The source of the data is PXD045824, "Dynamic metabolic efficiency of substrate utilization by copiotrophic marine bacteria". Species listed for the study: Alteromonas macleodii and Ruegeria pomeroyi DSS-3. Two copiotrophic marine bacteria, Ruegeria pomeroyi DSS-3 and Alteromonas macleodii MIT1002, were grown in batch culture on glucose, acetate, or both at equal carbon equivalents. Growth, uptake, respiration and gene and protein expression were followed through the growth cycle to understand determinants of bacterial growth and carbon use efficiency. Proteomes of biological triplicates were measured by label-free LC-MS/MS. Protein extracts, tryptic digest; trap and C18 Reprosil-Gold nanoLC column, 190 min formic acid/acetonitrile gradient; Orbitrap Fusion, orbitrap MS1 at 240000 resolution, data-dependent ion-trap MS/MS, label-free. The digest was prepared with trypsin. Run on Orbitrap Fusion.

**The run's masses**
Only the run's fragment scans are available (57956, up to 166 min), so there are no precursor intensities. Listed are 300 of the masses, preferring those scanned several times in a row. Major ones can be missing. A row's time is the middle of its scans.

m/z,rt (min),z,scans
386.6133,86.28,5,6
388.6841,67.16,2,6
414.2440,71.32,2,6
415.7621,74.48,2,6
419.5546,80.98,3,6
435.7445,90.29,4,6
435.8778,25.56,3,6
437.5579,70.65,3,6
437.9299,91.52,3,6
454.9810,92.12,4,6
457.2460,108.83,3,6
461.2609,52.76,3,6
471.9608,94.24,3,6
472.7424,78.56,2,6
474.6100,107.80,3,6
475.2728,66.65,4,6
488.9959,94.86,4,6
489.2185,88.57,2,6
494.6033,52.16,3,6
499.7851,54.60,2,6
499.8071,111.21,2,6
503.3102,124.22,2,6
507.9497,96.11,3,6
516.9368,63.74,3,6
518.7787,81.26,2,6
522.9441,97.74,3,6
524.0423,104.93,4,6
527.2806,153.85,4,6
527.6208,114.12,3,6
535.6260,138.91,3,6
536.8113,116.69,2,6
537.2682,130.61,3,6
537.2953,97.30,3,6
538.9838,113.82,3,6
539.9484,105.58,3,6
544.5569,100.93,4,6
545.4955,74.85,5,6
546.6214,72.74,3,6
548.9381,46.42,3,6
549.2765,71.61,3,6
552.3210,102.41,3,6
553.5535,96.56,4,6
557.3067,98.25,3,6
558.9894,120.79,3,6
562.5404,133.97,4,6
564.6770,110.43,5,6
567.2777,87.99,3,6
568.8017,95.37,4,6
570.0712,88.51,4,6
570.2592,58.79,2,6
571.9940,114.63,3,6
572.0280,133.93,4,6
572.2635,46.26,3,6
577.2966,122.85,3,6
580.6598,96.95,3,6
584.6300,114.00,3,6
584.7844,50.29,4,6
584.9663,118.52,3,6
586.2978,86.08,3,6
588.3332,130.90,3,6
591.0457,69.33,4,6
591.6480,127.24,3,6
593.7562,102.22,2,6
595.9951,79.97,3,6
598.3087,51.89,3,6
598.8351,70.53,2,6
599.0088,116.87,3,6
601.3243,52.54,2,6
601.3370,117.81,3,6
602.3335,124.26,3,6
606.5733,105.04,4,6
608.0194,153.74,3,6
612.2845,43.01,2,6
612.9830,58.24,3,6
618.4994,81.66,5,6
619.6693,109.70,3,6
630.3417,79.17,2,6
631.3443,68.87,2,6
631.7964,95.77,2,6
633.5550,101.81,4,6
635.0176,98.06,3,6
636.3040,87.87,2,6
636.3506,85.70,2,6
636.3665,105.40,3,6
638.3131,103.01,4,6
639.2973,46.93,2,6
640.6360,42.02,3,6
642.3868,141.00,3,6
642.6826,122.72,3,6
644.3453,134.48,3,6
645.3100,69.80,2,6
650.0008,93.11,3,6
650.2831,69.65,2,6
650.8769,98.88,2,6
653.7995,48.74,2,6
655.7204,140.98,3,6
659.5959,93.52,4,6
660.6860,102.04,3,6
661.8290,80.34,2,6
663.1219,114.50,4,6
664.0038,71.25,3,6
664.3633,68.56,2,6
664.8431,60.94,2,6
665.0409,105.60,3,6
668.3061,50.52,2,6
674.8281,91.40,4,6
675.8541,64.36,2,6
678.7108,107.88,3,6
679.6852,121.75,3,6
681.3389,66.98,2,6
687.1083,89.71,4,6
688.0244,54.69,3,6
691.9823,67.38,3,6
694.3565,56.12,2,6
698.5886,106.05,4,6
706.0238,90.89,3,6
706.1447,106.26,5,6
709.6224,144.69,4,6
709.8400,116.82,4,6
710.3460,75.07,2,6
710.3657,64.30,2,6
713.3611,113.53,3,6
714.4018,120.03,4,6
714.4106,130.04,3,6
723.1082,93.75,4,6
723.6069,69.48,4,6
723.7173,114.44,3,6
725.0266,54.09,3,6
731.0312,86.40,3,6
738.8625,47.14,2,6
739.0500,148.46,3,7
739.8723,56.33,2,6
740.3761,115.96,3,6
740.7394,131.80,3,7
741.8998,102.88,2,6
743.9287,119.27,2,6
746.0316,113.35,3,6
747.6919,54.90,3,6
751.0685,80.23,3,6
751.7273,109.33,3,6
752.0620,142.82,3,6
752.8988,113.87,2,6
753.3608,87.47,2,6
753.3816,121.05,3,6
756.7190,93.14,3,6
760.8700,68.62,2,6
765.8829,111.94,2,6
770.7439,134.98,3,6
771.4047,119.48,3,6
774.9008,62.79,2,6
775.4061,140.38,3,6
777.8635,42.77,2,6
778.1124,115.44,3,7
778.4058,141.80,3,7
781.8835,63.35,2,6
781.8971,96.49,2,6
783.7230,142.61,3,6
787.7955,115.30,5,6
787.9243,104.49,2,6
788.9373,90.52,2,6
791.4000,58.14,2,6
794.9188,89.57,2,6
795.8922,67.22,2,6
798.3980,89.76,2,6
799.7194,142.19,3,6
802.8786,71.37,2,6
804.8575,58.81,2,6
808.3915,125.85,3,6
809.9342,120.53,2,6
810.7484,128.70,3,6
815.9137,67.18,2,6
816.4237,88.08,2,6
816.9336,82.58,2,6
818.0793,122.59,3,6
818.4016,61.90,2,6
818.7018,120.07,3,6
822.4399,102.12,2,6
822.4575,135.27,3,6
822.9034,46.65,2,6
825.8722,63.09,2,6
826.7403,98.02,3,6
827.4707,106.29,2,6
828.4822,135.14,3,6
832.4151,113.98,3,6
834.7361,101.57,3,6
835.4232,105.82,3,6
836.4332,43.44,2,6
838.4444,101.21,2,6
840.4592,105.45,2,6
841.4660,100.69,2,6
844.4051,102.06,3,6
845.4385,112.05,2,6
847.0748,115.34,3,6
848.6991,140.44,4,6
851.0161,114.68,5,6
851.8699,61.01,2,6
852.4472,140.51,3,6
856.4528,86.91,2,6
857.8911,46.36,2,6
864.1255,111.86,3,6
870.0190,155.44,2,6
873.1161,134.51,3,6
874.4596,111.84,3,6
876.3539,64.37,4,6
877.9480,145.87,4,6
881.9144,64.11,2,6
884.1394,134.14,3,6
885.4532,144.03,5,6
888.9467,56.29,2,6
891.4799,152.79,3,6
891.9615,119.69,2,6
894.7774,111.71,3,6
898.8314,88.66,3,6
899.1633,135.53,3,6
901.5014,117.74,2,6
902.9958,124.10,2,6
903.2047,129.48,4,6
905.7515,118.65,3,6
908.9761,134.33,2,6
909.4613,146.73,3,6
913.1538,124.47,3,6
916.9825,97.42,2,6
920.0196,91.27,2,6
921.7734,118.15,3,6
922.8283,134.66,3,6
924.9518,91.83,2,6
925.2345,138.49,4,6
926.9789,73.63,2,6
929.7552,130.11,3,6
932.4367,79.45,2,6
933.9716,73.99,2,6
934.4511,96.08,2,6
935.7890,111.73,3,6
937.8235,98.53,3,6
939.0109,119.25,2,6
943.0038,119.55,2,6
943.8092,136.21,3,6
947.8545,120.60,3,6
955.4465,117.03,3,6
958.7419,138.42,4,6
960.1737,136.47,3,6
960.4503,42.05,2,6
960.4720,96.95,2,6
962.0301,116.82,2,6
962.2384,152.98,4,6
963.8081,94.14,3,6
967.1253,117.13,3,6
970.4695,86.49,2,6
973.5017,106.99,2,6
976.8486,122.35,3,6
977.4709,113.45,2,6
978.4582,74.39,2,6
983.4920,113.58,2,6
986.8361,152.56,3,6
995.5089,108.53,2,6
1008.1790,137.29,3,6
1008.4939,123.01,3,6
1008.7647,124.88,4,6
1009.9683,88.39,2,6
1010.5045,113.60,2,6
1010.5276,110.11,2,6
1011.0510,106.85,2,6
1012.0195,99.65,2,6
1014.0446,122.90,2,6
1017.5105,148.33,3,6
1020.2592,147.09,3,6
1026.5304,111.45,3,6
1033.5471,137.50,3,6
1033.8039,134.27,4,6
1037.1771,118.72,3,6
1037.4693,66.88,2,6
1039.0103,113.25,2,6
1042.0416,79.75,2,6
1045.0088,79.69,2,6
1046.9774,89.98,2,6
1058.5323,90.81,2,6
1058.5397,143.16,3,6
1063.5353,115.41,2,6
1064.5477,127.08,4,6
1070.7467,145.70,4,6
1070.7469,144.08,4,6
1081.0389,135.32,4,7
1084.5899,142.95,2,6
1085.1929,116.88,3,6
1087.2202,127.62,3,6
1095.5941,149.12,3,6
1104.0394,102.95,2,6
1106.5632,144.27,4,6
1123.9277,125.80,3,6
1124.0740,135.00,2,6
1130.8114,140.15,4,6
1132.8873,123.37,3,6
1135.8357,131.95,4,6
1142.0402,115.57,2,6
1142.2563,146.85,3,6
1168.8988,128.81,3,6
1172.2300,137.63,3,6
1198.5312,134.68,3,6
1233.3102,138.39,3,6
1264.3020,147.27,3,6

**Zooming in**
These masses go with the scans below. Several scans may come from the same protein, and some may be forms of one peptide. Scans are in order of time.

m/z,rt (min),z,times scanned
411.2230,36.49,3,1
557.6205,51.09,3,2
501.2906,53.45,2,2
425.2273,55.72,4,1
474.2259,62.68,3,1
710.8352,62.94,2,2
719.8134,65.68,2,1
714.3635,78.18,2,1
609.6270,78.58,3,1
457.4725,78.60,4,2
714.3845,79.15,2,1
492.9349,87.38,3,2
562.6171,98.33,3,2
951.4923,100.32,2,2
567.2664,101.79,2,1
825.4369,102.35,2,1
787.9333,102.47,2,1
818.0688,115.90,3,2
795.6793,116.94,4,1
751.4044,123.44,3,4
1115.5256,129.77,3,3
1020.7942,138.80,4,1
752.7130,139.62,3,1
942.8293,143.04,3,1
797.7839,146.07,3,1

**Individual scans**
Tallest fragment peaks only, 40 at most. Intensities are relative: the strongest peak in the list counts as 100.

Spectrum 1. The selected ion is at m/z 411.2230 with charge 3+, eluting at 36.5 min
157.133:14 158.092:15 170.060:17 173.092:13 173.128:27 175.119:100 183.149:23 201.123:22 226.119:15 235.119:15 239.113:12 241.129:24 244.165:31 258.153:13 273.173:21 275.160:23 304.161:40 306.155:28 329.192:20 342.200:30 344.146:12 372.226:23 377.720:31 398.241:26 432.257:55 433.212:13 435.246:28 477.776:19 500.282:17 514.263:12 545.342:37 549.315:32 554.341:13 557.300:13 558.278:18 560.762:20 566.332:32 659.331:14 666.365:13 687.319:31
Peptide matches:
#1 WRNTELKER: very strong, 99%
Fragment ions: y1 175.119; y2 304.161; y3 432.257; y4 545.342; y4^2 273.173; b4 558.278; b5 687.319; y1-NH3 158.092; a5 659.331

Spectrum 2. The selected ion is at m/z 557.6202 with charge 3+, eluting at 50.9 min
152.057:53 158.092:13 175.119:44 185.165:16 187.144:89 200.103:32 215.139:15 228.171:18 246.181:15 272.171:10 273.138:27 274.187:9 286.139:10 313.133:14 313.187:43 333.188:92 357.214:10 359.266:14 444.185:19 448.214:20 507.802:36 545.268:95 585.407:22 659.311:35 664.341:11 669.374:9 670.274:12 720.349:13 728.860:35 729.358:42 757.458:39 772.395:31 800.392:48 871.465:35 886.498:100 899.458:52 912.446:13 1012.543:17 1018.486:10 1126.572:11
Peptide matches:
#1 TIENRDAVLNPDGTR: very strong, 99%
Fragment ions: y1 175.119; y3 333.188; y4 448.214; y5 545.268; y5^2 273.138; y6 659.311; y7 772.395; y8 871.465; y12^2 664.341; y13^2 728.860; b2 215.139; b6 729.358; b7 800.392; b8 899.458; b9 1012.543; y1-NH3 158.092; y13-NH3^2 720.349; a2 187.144; int DAV 286.139

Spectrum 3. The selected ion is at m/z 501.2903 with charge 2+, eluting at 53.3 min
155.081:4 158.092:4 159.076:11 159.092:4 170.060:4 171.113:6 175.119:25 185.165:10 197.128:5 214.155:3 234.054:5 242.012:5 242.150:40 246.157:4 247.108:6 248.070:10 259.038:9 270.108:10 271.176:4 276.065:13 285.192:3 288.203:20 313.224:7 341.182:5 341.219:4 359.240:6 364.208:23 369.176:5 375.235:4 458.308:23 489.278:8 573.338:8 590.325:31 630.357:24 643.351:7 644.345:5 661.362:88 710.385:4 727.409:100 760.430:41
Peptide matches:
#1 AGLVATNSIR: very strong, 99%
Fragment ions: y1 175.119; y2 288.203; y3 375.235; y4 489.278; y5 590.325; y6 661.362; y7 760.430; b3 242.150; b4 341.219; y1-NH3 158.092; y2-NH3 271.176; y6-H2O 643.351; a3 214.155; a4 313.224; int GL 171.113
Probably co-isolated: DC[Carbamidomethyl]PGDVLAR, 2+, precursor 501.74. Ions: y2 246.157; b2 276.065; y3 359.240; y4 458.308; y5 573.338; y6 630.357; y7 727.409

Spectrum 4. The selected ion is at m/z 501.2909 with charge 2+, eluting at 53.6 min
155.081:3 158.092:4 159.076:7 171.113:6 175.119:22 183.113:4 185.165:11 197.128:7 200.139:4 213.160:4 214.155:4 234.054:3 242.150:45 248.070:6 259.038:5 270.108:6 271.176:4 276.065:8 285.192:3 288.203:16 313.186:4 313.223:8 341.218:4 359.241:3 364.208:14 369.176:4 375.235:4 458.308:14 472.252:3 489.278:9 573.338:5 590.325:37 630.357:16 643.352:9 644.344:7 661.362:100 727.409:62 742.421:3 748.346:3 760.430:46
Same precursor as scan 3 and at about the same time. The peaks in common include scan 3's b4, y1, y2, y3, y4, y5, y6 and y7.
Peptide matches:
#1 AGLVATNSIR: very strong, 99%
Fragment ions: y1 175.119; y2 288.203; y3 375.235; y4 489.278; y5 590.325; y6 661.362; y7 760.430; b3 242.150; b4 341.218; y1-NH3 158.092; y2-NH3 271.176; y4-NH3 472.252; y6-H2O 643.352; y7-H2O 742.421; a3 214.155; a4 313.223; int GL 171.113; int LV-CO 185.165; int LV 213.160
Probably co-isolated: DC[Carbamidomethyl]PGDVLAR, 2+, precursor 501.74. Ions: b2 276.065; y3 359.241; y4 458.308; y5 573.338; y6 630.357; y7 727.409

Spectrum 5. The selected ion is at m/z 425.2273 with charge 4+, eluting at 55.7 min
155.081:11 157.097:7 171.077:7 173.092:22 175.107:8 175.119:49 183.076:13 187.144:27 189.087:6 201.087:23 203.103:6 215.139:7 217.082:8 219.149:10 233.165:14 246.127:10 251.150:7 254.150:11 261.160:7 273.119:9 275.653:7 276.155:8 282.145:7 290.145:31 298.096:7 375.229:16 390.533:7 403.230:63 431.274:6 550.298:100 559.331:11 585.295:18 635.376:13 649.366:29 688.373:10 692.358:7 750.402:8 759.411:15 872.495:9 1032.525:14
Peptide matches:
#1 ALDKAEALHQAFLDR: strong, 90%
Fragment ions: y1 175.119; y2 290.145; y3 403.230; y4 550.298; y4^2 275.653; y2-NH3 273.119; b3-H2O 282.145; int AE-CO 173.092; int AE-H2O 183.076; int AE 201.087; int FL-CO 233.165; int LH 251.150; int FL 261.160

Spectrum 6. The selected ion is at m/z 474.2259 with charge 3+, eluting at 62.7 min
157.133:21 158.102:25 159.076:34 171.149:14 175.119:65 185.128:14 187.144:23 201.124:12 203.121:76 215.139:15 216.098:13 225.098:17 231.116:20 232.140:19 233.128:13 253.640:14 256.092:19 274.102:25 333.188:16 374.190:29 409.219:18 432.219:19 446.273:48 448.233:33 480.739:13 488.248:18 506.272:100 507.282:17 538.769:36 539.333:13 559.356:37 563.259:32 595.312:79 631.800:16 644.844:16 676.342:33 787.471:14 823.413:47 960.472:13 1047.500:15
Peptide matches:
#1 SASQSHFIDLC[Carbamidomethyl]R: very strong, 99%
Fragment ions: y1 175.119; y3 448.233; y4 563.259; y5 676.342; y6 823.413; y7 960.472; y7^2 480.739; y8 1047.500; y10^2 631.800; b2 159.076

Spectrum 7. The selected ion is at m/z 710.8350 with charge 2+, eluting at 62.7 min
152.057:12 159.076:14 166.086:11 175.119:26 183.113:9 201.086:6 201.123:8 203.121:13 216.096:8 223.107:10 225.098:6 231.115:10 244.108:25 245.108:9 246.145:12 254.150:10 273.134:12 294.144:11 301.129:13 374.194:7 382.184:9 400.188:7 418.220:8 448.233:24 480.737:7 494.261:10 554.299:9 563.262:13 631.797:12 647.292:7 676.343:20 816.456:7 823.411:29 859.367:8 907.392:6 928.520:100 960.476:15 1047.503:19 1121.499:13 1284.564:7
Same neutral mass as scan 6, in a different charge state and at about the same time. The peaks in common include scan 6's y3, y4, y5, y6, y7, y7^2, y8 and y10^2.
Peptide matches:
#1 SASQSHFIDLC[Carbamidomethyl]R: very strong, 99%
Fragment ions: y1 175.119; y3 448.233; y4 563.262; y5 676.343; y6 823.411; y7 960.476; y7^2 480.737; y8 1047.503; y10^2 631.797; b2 159.076

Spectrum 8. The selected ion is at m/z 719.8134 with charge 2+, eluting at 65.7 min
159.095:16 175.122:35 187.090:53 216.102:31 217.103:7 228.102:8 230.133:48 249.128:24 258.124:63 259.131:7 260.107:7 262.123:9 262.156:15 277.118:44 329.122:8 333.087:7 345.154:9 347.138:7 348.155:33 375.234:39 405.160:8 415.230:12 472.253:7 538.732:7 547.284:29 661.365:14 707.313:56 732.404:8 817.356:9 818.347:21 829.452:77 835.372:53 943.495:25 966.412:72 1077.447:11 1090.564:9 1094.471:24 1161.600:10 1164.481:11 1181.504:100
Peptide matches:
#1 AWSQMQC[Carbamidomethyl]GDLSR: very strong, 99%
Fragment ions: y3 375.234; y5 547.284; y6 707.313; y7 835.372; y8 966.412; y9 1094.471; y10 1181.504; b2 258.124; b3 345.154; y4-H2O 472.253; y7-H2O 817.356; y7-NH3 818.347; y9-NH3 1077.447; y9-H2O^2 538.732; y10-NH3 1164.481; int QM 260.107; int C[Carbamidomethyl]GD 333.087; int SQM 347.138
Probably co-isolated: FEAFNPAGSVKDR, 2+, precursor 719.36. Ions: b2 277.118; b3 348.155; y6 661.365; y7 732.404; y8 829.452; y9 943.495; y10 1090.564; y11 1161.600

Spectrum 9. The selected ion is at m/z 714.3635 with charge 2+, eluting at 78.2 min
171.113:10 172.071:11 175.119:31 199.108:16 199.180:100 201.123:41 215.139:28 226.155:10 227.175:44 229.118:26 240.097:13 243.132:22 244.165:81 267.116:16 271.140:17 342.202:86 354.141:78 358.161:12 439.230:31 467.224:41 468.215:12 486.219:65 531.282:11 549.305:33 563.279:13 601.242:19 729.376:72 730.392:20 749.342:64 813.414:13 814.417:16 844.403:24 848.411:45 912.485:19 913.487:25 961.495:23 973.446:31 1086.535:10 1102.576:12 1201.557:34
Peptide matches:
#1 LLDIEDPTTADPK: very strong, 99%
Fragment ions: y2 244.165; y5 531.282; y7 729.376; y8 844.403; y9 973.446; y10 1086.535; y11 1201.557; b2 227.175; b3 342.202; y2-H2O 226.155; a2 199.180; int DIE 358.161; int PTTAD 486.219

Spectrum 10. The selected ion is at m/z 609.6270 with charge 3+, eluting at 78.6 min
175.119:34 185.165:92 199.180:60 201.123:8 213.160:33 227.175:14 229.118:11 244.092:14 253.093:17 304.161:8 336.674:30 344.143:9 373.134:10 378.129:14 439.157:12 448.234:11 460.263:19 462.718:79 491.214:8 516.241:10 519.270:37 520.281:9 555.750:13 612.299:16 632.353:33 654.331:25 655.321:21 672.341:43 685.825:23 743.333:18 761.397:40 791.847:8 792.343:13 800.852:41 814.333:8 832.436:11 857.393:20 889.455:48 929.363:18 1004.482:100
Peptide matches:
#1 ILDDFIADHDPDRER: very strong, 99%
Fragment ions: y1 175.119; y2 304.161; y3 460.263; y5 672.341; y5^2 336.674; y7^2 462.718; y9^2 555.750; y11^2 685.825; y12^2 743.333; y13^2 800.852; y14^2 857.393; b2 227.175; y5-H2O 654.331; y5-NH3 655.321; y13-H2O^2 791.847; y13-NH3^2 792.343; a2 199.180; int LD-CO 201.123; int LD 229.118; int DH 253.093; int LDD 344.143; int DDF 378.129; int ADHD 439.157; int LDDF 491.214
Probably co-isolated: VLDGAEIAC[Carbamidomethyl]IR, 2+, precursor 608.82. Ions: b2 213.160; y3 448.234; y4 519.270; y5 632.353; y6 761.397; y7 832.436; y8 889.455; y9 1004.482

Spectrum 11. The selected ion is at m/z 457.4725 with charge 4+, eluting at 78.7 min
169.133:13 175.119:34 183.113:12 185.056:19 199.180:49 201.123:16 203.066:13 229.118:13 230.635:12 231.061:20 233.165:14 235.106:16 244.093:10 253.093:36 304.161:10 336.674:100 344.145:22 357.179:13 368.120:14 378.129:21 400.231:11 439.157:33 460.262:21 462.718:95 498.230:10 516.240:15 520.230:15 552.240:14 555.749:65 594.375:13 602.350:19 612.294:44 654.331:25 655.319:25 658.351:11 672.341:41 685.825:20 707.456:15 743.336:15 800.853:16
Same neutral mass as scan 10, in a different charge state and at about the same time. The peaks in common include that scan's y3, y5, y5^2, y7^2, y9^2, y11^2, y12^2 and y13^2.
Peptide matches:
#1 ILDDFIADHDPDRER: very strong, 99%
Fragment ions: y1 175.119; y2 304.161; y3 460.262; y3^2 230.635; y5 672.341; y5^2 336.674; y7^2 462.718; y8^2 520.230; y9^2 555.749; y10^2 612.294; y11^2 685.825; y12^2 743.336; y13^2 800.853; y5-H2O 654.331; y5-NH3 655.319; a2 199.180; int LD-CO 201.123; int DD-CO 203.066; int LD 229.118; int DD 231.061; int DH 253.093; int LDD 344.145; int DHD 368.120; int DDF 378.129; int ADHD 439.157; int PDRE 498.230

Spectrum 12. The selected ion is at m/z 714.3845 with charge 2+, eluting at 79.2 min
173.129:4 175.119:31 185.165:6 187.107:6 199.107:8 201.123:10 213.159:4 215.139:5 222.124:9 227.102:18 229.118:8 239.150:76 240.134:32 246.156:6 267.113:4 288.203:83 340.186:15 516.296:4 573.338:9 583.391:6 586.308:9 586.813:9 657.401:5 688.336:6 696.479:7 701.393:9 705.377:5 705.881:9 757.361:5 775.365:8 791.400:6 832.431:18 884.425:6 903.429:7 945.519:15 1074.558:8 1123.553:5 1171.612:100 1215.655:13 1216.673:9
Peptide matches:
#1 QKPELMQGLDIR: very strong, 99%
Fragment ions: y1 175.119; y2 288.203; y5 573.338; y6 701.393; y7 832.431; y8 945.519; y9 1074.558; y10 1171.612; y10^2 586.308; b2-H2O 239.150; b2-NH3 240.134; b10-NH3 1123.553; prec-H2O^2 705.377; int PE-CO 199.107; int LD-CO 201.123; int PE 227.102; int LD 229.118; int PEL 340.186; y10^2+i 586.813; prec-H2O^2+i 705.881

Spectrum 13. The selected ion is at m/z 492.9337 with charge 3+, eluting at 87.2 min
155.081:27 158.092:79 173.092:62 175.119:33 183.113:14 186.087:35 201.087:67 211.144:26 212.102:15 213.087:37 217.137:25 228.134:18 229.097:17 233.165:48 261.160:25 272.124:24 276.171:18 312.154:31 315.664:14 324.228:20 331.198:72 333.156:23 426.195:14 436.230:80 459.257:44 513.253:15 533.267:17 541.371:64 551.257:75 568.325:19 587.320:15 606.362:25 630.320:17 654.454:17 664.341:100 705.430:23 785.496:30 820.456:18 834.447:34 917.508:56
Peptide matches:
#1 NAFLNPDVFKPSK: very strong, 99%
Fragment ions: y3 331.198; y5 606.362; y6 705.430; y7 820.456; y8 917.508; y8^2 459.257; b2 186.087; b3 333.156; a2 158.092; int PDV 312.154; int NPDV 426.195; int PDVFK 587.320
Probably co-isolated: AAEAATQGILDFNR, 3+, precursor 492.92. Ions: y1 175.119; b3 272.124; y3 436.230; y4 551.257; y5 664.341; y7 834.447

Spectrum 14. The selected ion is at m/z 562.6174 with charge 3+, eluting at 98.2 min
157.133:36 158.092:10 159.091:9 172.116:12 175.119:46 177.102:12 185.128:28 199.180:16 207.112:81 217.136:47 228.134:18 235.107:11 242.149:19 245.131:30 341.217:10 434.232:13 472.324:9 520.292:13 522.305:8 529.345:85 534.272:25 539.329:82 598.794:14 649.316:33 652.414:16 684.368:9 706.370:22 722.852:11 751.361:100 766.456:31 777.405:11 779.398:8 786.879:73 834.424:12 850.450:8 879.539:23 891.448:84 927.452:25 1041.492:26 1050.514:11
Peptide matches:
#1 IAGFTEAEANRFFGR: very strong, 99%
Fragment ions: y1 175.119; y7^2 434.232; y9^2 534.272; y10^2 598.794; y11^2 649.316; y12^2 722.852; y13^2 751.361; y14^2 786.879; b2 185.128; b3 242.149; y1-NH3 158.092; y6-NH3 779.398; y9-NH3 1050.514; a2 157.133
Probably co-isolated: LLDRGEAGDNIGALLR, 3+, precursor 561.64. Ions: y4 472.324; y5 529.345; b6 684.368; b9 927.452; b10 1041.492

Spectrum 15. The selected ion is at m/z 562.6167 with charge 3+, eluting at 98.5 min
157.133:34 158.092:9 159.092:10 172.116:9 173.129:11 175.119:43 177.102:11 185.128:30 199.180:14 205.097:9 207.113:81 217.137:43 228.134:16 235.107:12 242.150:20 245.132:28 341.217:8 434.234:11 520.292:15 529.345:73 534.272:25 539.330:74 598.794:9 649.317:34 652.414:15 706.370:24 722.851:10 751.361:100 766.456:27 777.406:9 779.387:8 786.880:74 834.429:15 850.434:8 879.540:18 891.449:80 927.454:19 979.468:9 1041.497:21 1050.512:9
The same precursor as scan 14 and at about the same time. Shared peaks include that scan's y1, y7^2, y9^2, y10^2, y11^2, y12^2, y13^2 and y14^2.
Peptide matches:
#1 IAGFTEAEANRFFGR: very strong, 99%
Fragment ions: y1 175.119; y7^2 434.234; y9^2 534.272; y10^2 598.794; y11^2 649.317; y12^2 722.851; y13^2 751.361; y14^2 786.880; b2 185.128; b3 242.150; y1-NH3 158.092; y6-NH3 779.387; y7-NH3 850.434; y8-NH3 979.468; y9-NH3 1050.512; a2 157.133; int GF-CO 177.102; int GF 205.097

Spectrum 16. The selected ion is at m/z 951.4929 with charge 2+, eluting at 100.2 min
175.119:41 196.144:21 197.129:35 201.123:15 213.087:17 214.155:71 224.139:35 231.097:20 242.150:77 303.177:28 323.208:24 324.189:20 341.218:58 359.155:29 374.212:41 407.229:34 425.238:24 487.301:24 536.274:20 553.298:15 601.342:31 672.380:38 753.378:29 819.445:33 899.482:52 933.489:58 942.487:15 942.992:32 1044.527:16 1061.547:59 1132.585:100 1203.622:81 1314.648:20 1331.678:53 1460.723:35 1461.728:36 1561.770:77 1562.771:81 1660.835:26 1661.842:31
Peptide matches:
#1 QLVTEQAAQNFANLAQR: very strong, 99%
Fragment ions: y1 175.119; y2 303.177; y3 374.212; y4 487.301; y5 601.342; y6 672.380; y7 819.445; y8 933.489; y9 1061.547; y10 1132.585; y11 1203.622; y12 1331.678; y13 1460.723; y14 1561.770; y15 1660.835; b2 242.150; b3 341.218; y9-NH3 1044.527; y12-NH3 1314.648; b2-H2O 224.139; b3-H2O 323.208; b3-NH3 324.189; b4-NH3 425.238; b5-H2O 553.298; b7-NH3 753.378; a2 214.155; prec-H2O^2 942.487; int VT 201.123; int TE-H2O 213.087; int TE 231.097; int TEQ 359.155; prec-H2O^2+i 942.992; y13+i 1461.728; y14+i 1562.771; y15+i 1661.842

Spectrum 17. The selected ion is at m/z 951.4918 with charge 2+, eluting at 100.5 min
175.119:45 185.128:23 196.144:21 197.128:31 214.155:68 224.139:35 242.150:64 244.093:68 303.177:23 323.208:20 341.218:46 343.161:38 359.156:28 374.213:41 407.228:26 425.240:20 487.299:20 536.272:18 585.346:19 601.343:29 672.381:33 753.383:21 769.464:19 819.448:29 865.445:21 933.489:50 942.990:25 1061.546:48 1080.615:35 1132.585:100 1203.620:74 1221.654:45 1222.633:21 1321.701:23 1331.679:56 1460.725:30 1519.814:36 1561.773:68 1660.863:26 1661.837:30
Same precursor as scan 16 and at about the same time. Recurring here: scan 16's y7, y8, y9, y10, y11, y12, y13 and y14.
Peptide matches:
#1 QLVTEQAAQNFANLAQR: very strong, 99%
Fragment ions: y1 175.119; y2 303.177; y3 374.213; y4 487.299; y5 601.343; y6 672.381; y7 819.448; y8 933.489; y9 1061.546; y10 1132.585; y11 1203.620; y12 1331.679; y13 1460.725; y14 1561.773; b2 242.150; b3 341.218; b2-H2O 224.139; b3-H2O 323.208; b4-NH3 425.240; b7-NH3 753.383; a2 214.155; prec-NH3^2 942.990; int LA 185.128; int TEQ 359.156

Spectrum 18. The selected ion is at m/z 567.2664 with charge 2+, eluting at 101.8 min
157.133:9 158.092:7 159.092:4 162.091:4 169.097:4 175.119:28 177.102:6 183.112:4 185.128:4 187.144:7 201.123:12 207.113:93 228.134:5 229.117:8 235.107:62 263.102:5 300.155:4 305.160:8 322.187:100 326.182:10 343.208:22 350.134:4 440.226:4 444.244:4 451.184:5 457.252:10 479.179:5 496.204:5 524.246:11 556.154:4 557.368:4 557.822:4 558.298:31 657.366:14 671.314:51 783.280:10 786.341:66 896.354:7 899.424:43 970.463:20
Peptide matches:
#1 YAIDFSDFR: very strong, 99%
Fragment ions: y1 175.119; y2 322.187; y4 524.246; y5 671.314; y6 786.341; y7 899.424; y8 970.463; b2 235.107; y1-NH3 158.092; y2-NH3 305.160; a2 207.113; int AI-CO 157.133; int AI 185.128; int ID-CO 201.123; int ID 229.117; int DF 263.102; int AID 300.155; int DFS 350.134

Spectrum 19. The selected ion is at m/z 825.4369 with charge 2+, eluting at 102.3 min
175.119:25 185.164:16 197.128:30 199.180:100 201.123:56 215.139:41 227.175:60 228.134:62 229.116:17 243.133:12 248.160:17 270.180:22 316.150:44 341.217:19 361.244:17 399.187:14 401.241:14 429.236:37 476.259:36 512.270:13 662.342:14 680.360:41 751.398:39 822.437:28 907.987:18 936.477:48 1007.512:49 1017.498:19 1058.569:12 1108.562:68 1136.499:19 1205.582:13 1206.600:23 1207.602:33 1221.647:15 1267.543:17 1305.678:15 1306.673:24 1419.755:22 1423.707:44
Peptide matches:
#1 ILSDLTANAAGFDLTK: very strong, 99%
Fragment ions: y2 248.160; y3 361.244; y6 680.360; y7 751.398; y8 822.437; y9 936.477; y10 1007.512; y11 1108.562; y12 1221.647; y14 1423.707; b2 227.175; b4 429.236; a2 199.180; a4 401.241; int LT-H2O 197.128; int LS 201.123; int LT 215.139; int DL 229.116; int LSD 316.150

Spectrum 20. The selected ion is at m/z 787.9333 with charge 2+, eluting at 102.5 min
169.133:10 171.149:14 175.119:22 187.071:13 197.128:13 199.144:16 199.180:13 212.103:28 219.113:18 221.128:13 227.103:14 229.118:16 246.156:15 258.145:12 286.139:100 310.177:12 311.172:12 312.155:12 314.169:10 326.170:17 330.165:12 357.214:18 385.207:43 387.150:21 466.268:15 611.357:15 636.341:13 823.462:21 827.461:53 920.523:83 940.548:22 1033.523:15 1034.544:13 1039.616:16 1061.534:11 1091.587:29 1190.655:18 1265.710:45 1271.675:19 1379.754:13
Peptide matches:
#1 ADVVVGNPPFLGVYK: very strong, 99%
Fragment ions: y2 310.177; y4 466.268; y8 920.523; y10 1091.587; y11 1190.655; b2 187.071; b3 286.139; b4 385.207; a3 258.145; a4 357.214; int VV-CO 171.149; int VV 199.144; int NP 212.103; int DVV 314.169; int PPFLGV 611.357
Probably co-isolated: VPNPEVLPLIEAER, 2+, precursor 788.44. Ions: y1 175.119; b2 197.128; b3 311.172; y7 827.461; y8 940.548; y9 1039.616; y11 1265.710; y12 1379.754

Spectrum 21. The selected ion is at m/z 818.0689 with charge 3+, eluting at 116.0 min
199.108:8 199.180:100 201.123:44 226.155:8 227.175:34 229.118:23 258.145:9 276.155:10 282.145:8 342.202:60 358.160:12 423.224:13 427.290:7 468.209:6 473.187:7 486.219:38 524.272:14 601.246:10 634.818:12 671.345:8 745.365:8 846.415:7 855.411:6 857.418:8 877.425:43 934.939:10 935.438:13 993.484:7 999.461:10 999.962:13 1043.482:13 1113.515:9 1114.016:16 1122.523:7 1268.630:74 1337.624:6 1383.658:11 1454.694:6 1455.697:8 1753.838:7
Against scan 9, this peptide measures about 1024.47 Da heavier. The peaks in common include scan 9's b2 and b3. Shifted by that mass: that scan's y2 to 1268.630 (y10 here), y7 to 1753.838 (y15 here).
Peptide matches:
#1 LLDIEDPTTADPKGEWFTFEK: very strong, 99%
Fragment ions: y2 276.155; y3 423.224; y4 524.272; y5 671.345; y6 857.418; y8 1043.482; y10 1268.630; y10^2 634.818; y11 1383.658; y12 1454.694; y15 1753.838; y15^2 877.425; y16^2 934.939; y17^2 999.461; y19^2 1113.515; b2 227.175; b3 342.202; y2-H2O 258.145; a2 199.180; int PT 199.108; int LD-CO 201.123; int PK 226.155; int LD 229.118; int DIE 358.160; int DIED 473.187; int PTTAD 486.219; int PKGEWF 745.365; y16^2+i 935.438; y17^2+i 999.962; y19^2+i 1114.016; y12+i 1455.697

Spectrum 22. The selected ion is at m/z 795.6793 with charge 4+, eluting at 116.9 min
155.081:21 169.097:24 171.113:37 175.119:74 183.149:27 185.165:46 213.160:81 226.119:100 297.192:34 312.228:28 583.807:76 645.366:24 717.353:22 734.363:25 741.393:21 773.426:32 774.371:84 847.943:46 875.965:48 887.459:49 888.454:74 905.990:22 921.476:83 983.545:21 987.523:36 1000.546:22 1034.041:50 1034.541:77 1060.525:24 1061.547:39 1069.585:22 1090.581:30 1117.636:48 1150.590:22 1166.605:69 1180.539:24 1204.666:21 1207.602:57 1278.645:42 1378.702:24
Peptide matches:
#1 ELVRPGDRVVTSGDGGVFPAGLLIGQVAEDR: strong, 90%
Fragment ions: y1 175.119; y6 717.353; y7 774.371; y8 887.459; y9 1000.546; b14^2 741.393; b17^2 847.943; b18^2 921.476; b21^2 1034.041; b22^2 1090.581; b11-H2O 1204.666; int PAG 226.119; b21^2+i 1034.541

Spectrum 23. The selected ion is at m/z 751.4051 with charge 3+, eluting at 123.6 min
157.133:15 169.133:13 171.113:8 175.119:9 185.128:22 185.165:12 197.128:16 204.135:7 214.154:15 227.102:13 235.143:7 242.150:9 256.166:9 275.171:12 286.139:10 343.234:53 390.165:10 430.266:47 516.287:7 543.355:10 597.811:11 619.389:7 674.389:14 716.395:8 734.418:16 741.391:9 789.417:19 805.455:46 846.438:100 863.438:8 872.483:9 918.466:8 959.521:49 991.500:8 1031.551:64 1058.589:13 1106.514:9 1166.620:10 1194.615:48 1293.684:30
Peptide matches:
#1 LAALLHDAPEYVIGDMISPVK: very strong, 99%
Fragment ions: y3 343.234; y4 430.266; y5 543.355; y6 674.389; y7 789.417; y8 846.438; y9 959.521; y10 1058.589; b2 185.128; b3 256.166; b6 619.389; b7 734.418; b8 805.455; b10 1031.551; b11 1194.615; b11^2 597.811; b12 1293.684; a2 157.133; a11 1166.620; int PV-CO 169.133; int IG 171.113; int PV 197.128; int PE 227.102; int IGD 286.139; int PEY 390.165

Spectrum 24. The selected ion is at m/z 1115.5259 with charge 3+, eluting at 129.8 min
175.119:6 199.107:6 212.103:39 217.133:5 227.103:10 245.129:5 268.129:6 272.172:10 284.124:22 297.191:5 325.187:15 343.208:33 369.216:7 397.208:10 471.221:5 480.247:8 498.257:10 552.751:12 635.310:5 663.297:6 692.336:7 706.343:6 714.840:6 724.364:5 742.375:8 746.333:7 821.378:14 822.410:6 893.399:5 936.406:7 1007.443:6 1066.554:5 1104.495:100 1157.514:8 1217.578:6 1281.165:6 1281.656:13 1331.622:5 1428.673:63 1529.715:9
Peptide matches:
#1 YTPSTTFETFPFPEGLTPNIPADEYADAPR: strong, 90%
Fragment ions: y1 175.119; y2 272.172; y3 343.208; y6 692.336; y7 821.378; y8 936.406; y9 1007.443; y10 1104.495; y10^2 552.751; y11 1217.578; y12 1331.622; y13 1428.673; y13^2 714.840; y14 1529.715; b10-H2O 1157.514; int TP 199.107; int PN 212.103; int FP-CO 217.133; int PE 227.103; int FP 245.129; int PEG 284.124; int PNI 325.187; int GLTP 369.216; int PEGL 397.208; int PFPE 471.221; int PEGLT 498.257; int PSTTFE 663.297

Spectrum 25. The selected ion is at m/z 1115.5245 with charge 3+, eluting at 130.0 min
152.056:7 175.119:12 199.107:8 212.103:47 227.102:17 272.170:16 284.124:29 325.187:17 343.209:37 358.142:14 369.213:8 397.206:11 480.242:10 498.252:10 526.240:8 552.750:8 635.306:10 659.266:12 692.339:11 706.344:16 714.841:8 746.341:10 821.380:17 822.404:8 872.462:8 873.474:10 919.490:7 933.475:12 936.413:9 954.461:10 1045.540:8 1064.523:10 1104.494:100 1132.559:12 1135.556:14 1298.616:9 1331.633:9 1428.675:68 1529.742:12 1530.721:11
The same precursor as scan 24 and at about the same time. Recurring here: that scan's y6, y7, y8, y10, y10^2, y12, y13 and y13^2.
Peptide matches:
#1 YTPSTTFETFPFPEGLTPNIPADEYADAPR: strong, 90%
Fragment ions: y1 175.119; y2 272.170; y3 343.209; y6 692.339; y7 821.380; y8 936.413; y10 1104.494; y10^2 552.750; y12 1331.633; y13 1428.675; y13^2 714.841; y18-H2O^2 954.461; int TP 199.107; int PN 212.103; int PE 227.102; int PEG 284.124; int PNI 325.187; int GLTP 369.213; int PEGL 397.206; int PEGLT 498.252

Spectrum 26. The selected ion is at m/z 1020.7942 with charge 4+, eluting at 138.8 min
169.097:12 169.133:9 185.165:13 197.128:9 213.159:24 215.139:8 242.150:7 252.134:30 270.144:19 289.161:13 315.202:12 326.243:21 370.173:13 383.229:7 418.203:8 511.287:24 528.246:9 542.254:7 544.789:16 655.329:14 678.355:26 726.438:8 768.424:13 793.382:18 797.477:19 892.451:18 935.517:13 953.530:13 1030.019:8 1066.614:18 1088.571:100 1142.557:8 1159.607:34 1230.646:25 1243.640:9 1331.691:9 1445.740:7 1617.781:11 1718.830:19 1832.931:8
Peptide matches:
#1 VILLTDAASSIPATIQPSGQTALITGDNTAAPVVDFLENR: strong, 90%
Fragment ions: y2 289.161; y3 418.203; y5 678.355; y6 793.382; y7 892.451; y9 1088.571; y9^2 544.789; y10 1159.607; y11 1230.646; y12 1331.691; y13 1445.740; y15 1617.781; y16 1718.830; b2 213.159; b3 326.243; b7 726.438; b8 797.477; b10-H2O 953.530; b11-H2O 1066.614; a2 185.165; int PA 169.097; int PV-CO 169.133; int PV 197.128; int LT 215.139; int IQ 242.150; int PAT-H2O 252.134; int PAT 270.144; int QPSG 370.173; int IPAT 383.229; int PATIQ 511.287; int PSGQTA 542.254

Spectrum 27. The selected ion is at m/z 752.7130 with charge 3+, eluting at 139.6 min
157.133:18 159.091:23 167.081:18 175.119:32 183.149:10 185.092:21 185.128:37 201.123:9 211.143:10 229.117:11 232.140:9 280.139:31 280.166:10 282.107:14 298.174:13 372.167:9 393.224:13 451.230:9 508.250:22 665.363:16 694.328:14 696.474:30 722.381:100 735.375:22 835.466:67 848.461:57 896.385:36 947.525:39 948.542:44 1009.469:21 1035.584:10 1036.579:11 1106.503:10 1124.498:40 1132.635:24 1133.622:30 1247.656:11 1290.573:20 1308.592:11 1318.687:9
Peptide matches:
#1 AAHLDWSDIDPSILGTLFER: very strong, 99%
Fragment ions: y1 175.119; y3 451.230; y5 665.363; y6 722.381; y7 835.466; y8 948.542; y9 1035.584; y10 1132.635; y11 1247.656; b3 280.139; b4 393.224; b5 508.250; b6 694.328; b8 896.385; b9 1009.469; b10 1124.498; b12 1308.592; b12-H2O 1290.573; int PS-H2O 167.081; int PS 185.092; int SI 201.123; int LD 229.117; int PSI-H2O 280.166; int PSI 298.174; immonium W 159.091; y9+i 1036.579
Probably co-isolated: LAANWVINELFGR, 2+, precursor 751.91. Ions: b2 185.128; y2 232.140; y6 735.375; y7 848.461; y8 947.525; y11 1318.687

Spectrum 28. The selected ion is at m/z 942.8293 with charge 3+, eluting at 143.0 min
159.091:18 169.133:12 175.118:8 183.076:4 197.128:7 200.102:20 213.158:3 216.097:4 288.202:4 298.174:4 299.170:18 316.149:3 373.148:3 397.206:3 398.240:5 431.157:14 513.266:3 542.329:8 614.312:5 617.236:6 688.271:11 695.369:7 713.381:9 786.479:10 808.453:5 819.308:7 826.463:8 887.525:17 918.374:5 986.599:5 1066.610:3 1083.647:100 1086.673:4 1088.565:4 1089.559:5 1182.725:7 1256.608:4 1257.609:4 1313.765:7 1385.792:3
Peptide matches:
#1 AQVVDTVIPSMDWAMVPVTGTINLIR: strong, 90%
Fragment ions: y1 175.118; y2 288.202; y7 786.479; y8 887.525; y9 986.599; y10 1083.647; y10^2 542.329; y11 1182.725; y12 1313.765; b2 200.102; b3 299.170; b4 398.240; b5 513.266; b6 614.312; b7 713.381; b8 826.463; b12 1256.608; y10-NH3 1066.610; b2-NH3 183.076; b7-H2O 695.369; b8-H2O 808.453; int VP-CO 169.133; int VP 197.128; int VI 213.158; int IPS 298.174; int VDT 316.149; int DWA 373.148; int PSMD 431.157; int PSMDW 617.236; int PSMDWA 688.271; immonium W 159.091; b12+i 1257.609

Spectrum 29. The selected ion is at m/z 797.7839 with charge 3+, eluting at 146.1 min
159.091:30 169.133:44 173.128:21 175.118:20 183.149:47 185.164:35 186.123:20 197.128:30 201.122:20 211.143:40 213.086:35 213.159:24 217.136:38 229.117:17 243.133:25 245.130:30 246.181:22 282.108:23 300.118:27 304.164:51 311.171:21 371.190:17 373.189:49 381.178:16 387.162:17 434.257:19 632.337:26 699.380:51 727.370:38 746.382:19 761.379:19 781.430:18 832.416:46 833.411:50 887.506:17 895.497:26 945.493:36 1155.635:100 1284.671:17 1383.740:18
Peptide matches:
#1 IMQIVNPVIVEPLLAEWAEVK: very strong, 99%
Fragment ions: y2 246.181; y5 632.337; y6 761.379; y7 832.416; y8 945.493; y10 1155.635; y11 1284.671; y12 1383.740; b2 245.130; b3 373.189; b6 699.380; b8 895.497; a2 217.136; int PV-CO 169.133; int PL-CO 183.149; int IV-CO 185.164; int PV 197.128; int VE-CO 201.122; int PL 211.143; int IV 213.159; int VE 229.117; int VNP 311.171; int AEW 387.162; immonium W 159.091

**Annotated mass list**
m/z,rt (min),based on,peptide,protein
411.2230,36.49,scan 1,WRNTELKER,site-specific DNA-methyltransferase (adenine-specific) (Q5LS45)
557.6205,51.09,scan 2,TIENRDAVLNPDGTR,site-specific DNA-methyltransferase (adenine-specific) (Q5LS45)
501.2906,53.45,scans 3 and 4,AGLVATNSIR,site-specific DNA-methyltransferase (adenine-specific) (Q5LS45)
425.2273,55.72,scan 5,ALDKAEALHQAFLDR,site-specific DNA-methyltransferase (adenine-specific) (Q5LS45)
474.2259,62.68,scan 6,SASQSHFIDLC[Carbamidomethyl]R,site-specific DNA-methyltransferase (adenine-specific) (Q5LS45)
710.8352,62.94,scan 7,SASQSHFIDLC[Carbamidomethyl]R,site-specific DNA-methyltransferase (adenine-specific) (Q5LS45)
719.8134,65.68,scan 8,AWSQMQC[Carbamidomethyl]GDLSR,site-specific DNA-methyltransferase (adenine-specific) (Q5LS45)
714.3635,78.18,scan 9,LLDIEDPTTADPK,site-specific DNA-methyltransferase (adenine-specific) (Q5LS45)
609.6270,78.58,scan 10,ILDDFIADHDPDRER,"Acetyltransferase, GNAT family (Q5LSK0)"
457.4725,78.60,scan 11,ILDDFIADHDPDRER,"Acetyltransferase, GNAT family (Q5LSK0)"
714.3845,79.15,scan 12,QKPELMQGLDIR,HD domain protein (Q5LLQ8)
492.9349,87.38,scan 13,NAFLNPDVFKPSK,site-specific DNA-methyltransferase (adenine-specific) (Q5LS45)
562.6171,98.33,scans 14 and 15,IAGFTEAEANRFFGR,HD domain protein (Q5LLQ8)
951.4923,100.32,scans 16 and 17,QLVTEQAAQNFANLAQR,site-specific DNA-methyltransferase (adenine-specific) (Q5LS45)
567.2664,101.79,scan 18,YAIDFSDFR,site-specific DNA-methyltransferase (adenine-specific) (Q5LS45)
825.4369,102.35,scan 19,ILSDLTANAAGFDLTK,site-specific DNA-methyltransferase (adenine-specific) (Q5LS45)
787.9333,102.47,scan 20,ADVVVGNPPFLGVYK,site-specific DNA-methyltransferase (adenine-specific) (Q5LS45)
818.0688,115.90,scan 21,LLDIEDPTTADPKGEWFTFEK,site-specific DNA-methyltransferase (adenine-specific) (Q5LS45)
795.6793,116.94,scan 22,ELVRPGDRVVTSGDGGVFPAGLLIGQVAEDR,mreC
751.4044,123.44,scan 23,LAALLHDAPEYVIGDMISPVK,HD domain protein (Q5LLQ8)
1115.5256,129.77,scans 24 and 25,YTPSTTFETFPFPEGLTPNIPADEYADAPR,site-specific DNA-methyltransferase (adenine-specific) (Q5LS45)
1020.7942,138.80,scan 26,VILLTDAASSIPATIQPSGQTALITGDNTAAPVVDFLENR,mreC
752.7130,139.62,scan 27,AAHLDWSDIDPSILGTLFER,site-specific DNA-methyltransferase (adenine-specific) (Q5LS45)
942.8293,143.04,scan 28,AQVVDTVIPSMDWAMVPVTGTINLIR,mreC
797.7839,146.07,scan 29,IMQIVNPVIVEPLLAEWAEVK,site-specific DNA-methyltransferase (adenine-specific) (Q5LS45)

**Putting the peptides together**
- Scans 1, 2, 3, 4, 5, 6, 7, 8, 9, 13, 16, 17, 18, 19, 20, 21, 24, 25, 27 and 29: 16 peptides of site-specific DNA-methyltransferase (adenine-specific) (SPO1926, Q5LS45). These scans cover residues 10-51, 142-154, 157-173, 271-290, 310-330, 360-374, 469-483, 489-503, 537-558, 616-631, 695-703 and 822-851 of its 965 residues.
- Scans 12, 14, 15 and 23: 3 peptides of HD domain protein (SPO3863, Q5LLQ8). These scans cover residues 78-98 and 149-175 of its 197 residues.
- Scans 22, 26 and 28: 3 peptides of Cell shape-determining protein MreC (mreC, Q5LWC3). These scans cover residues 52-77 and 183-253 of its 311 residues.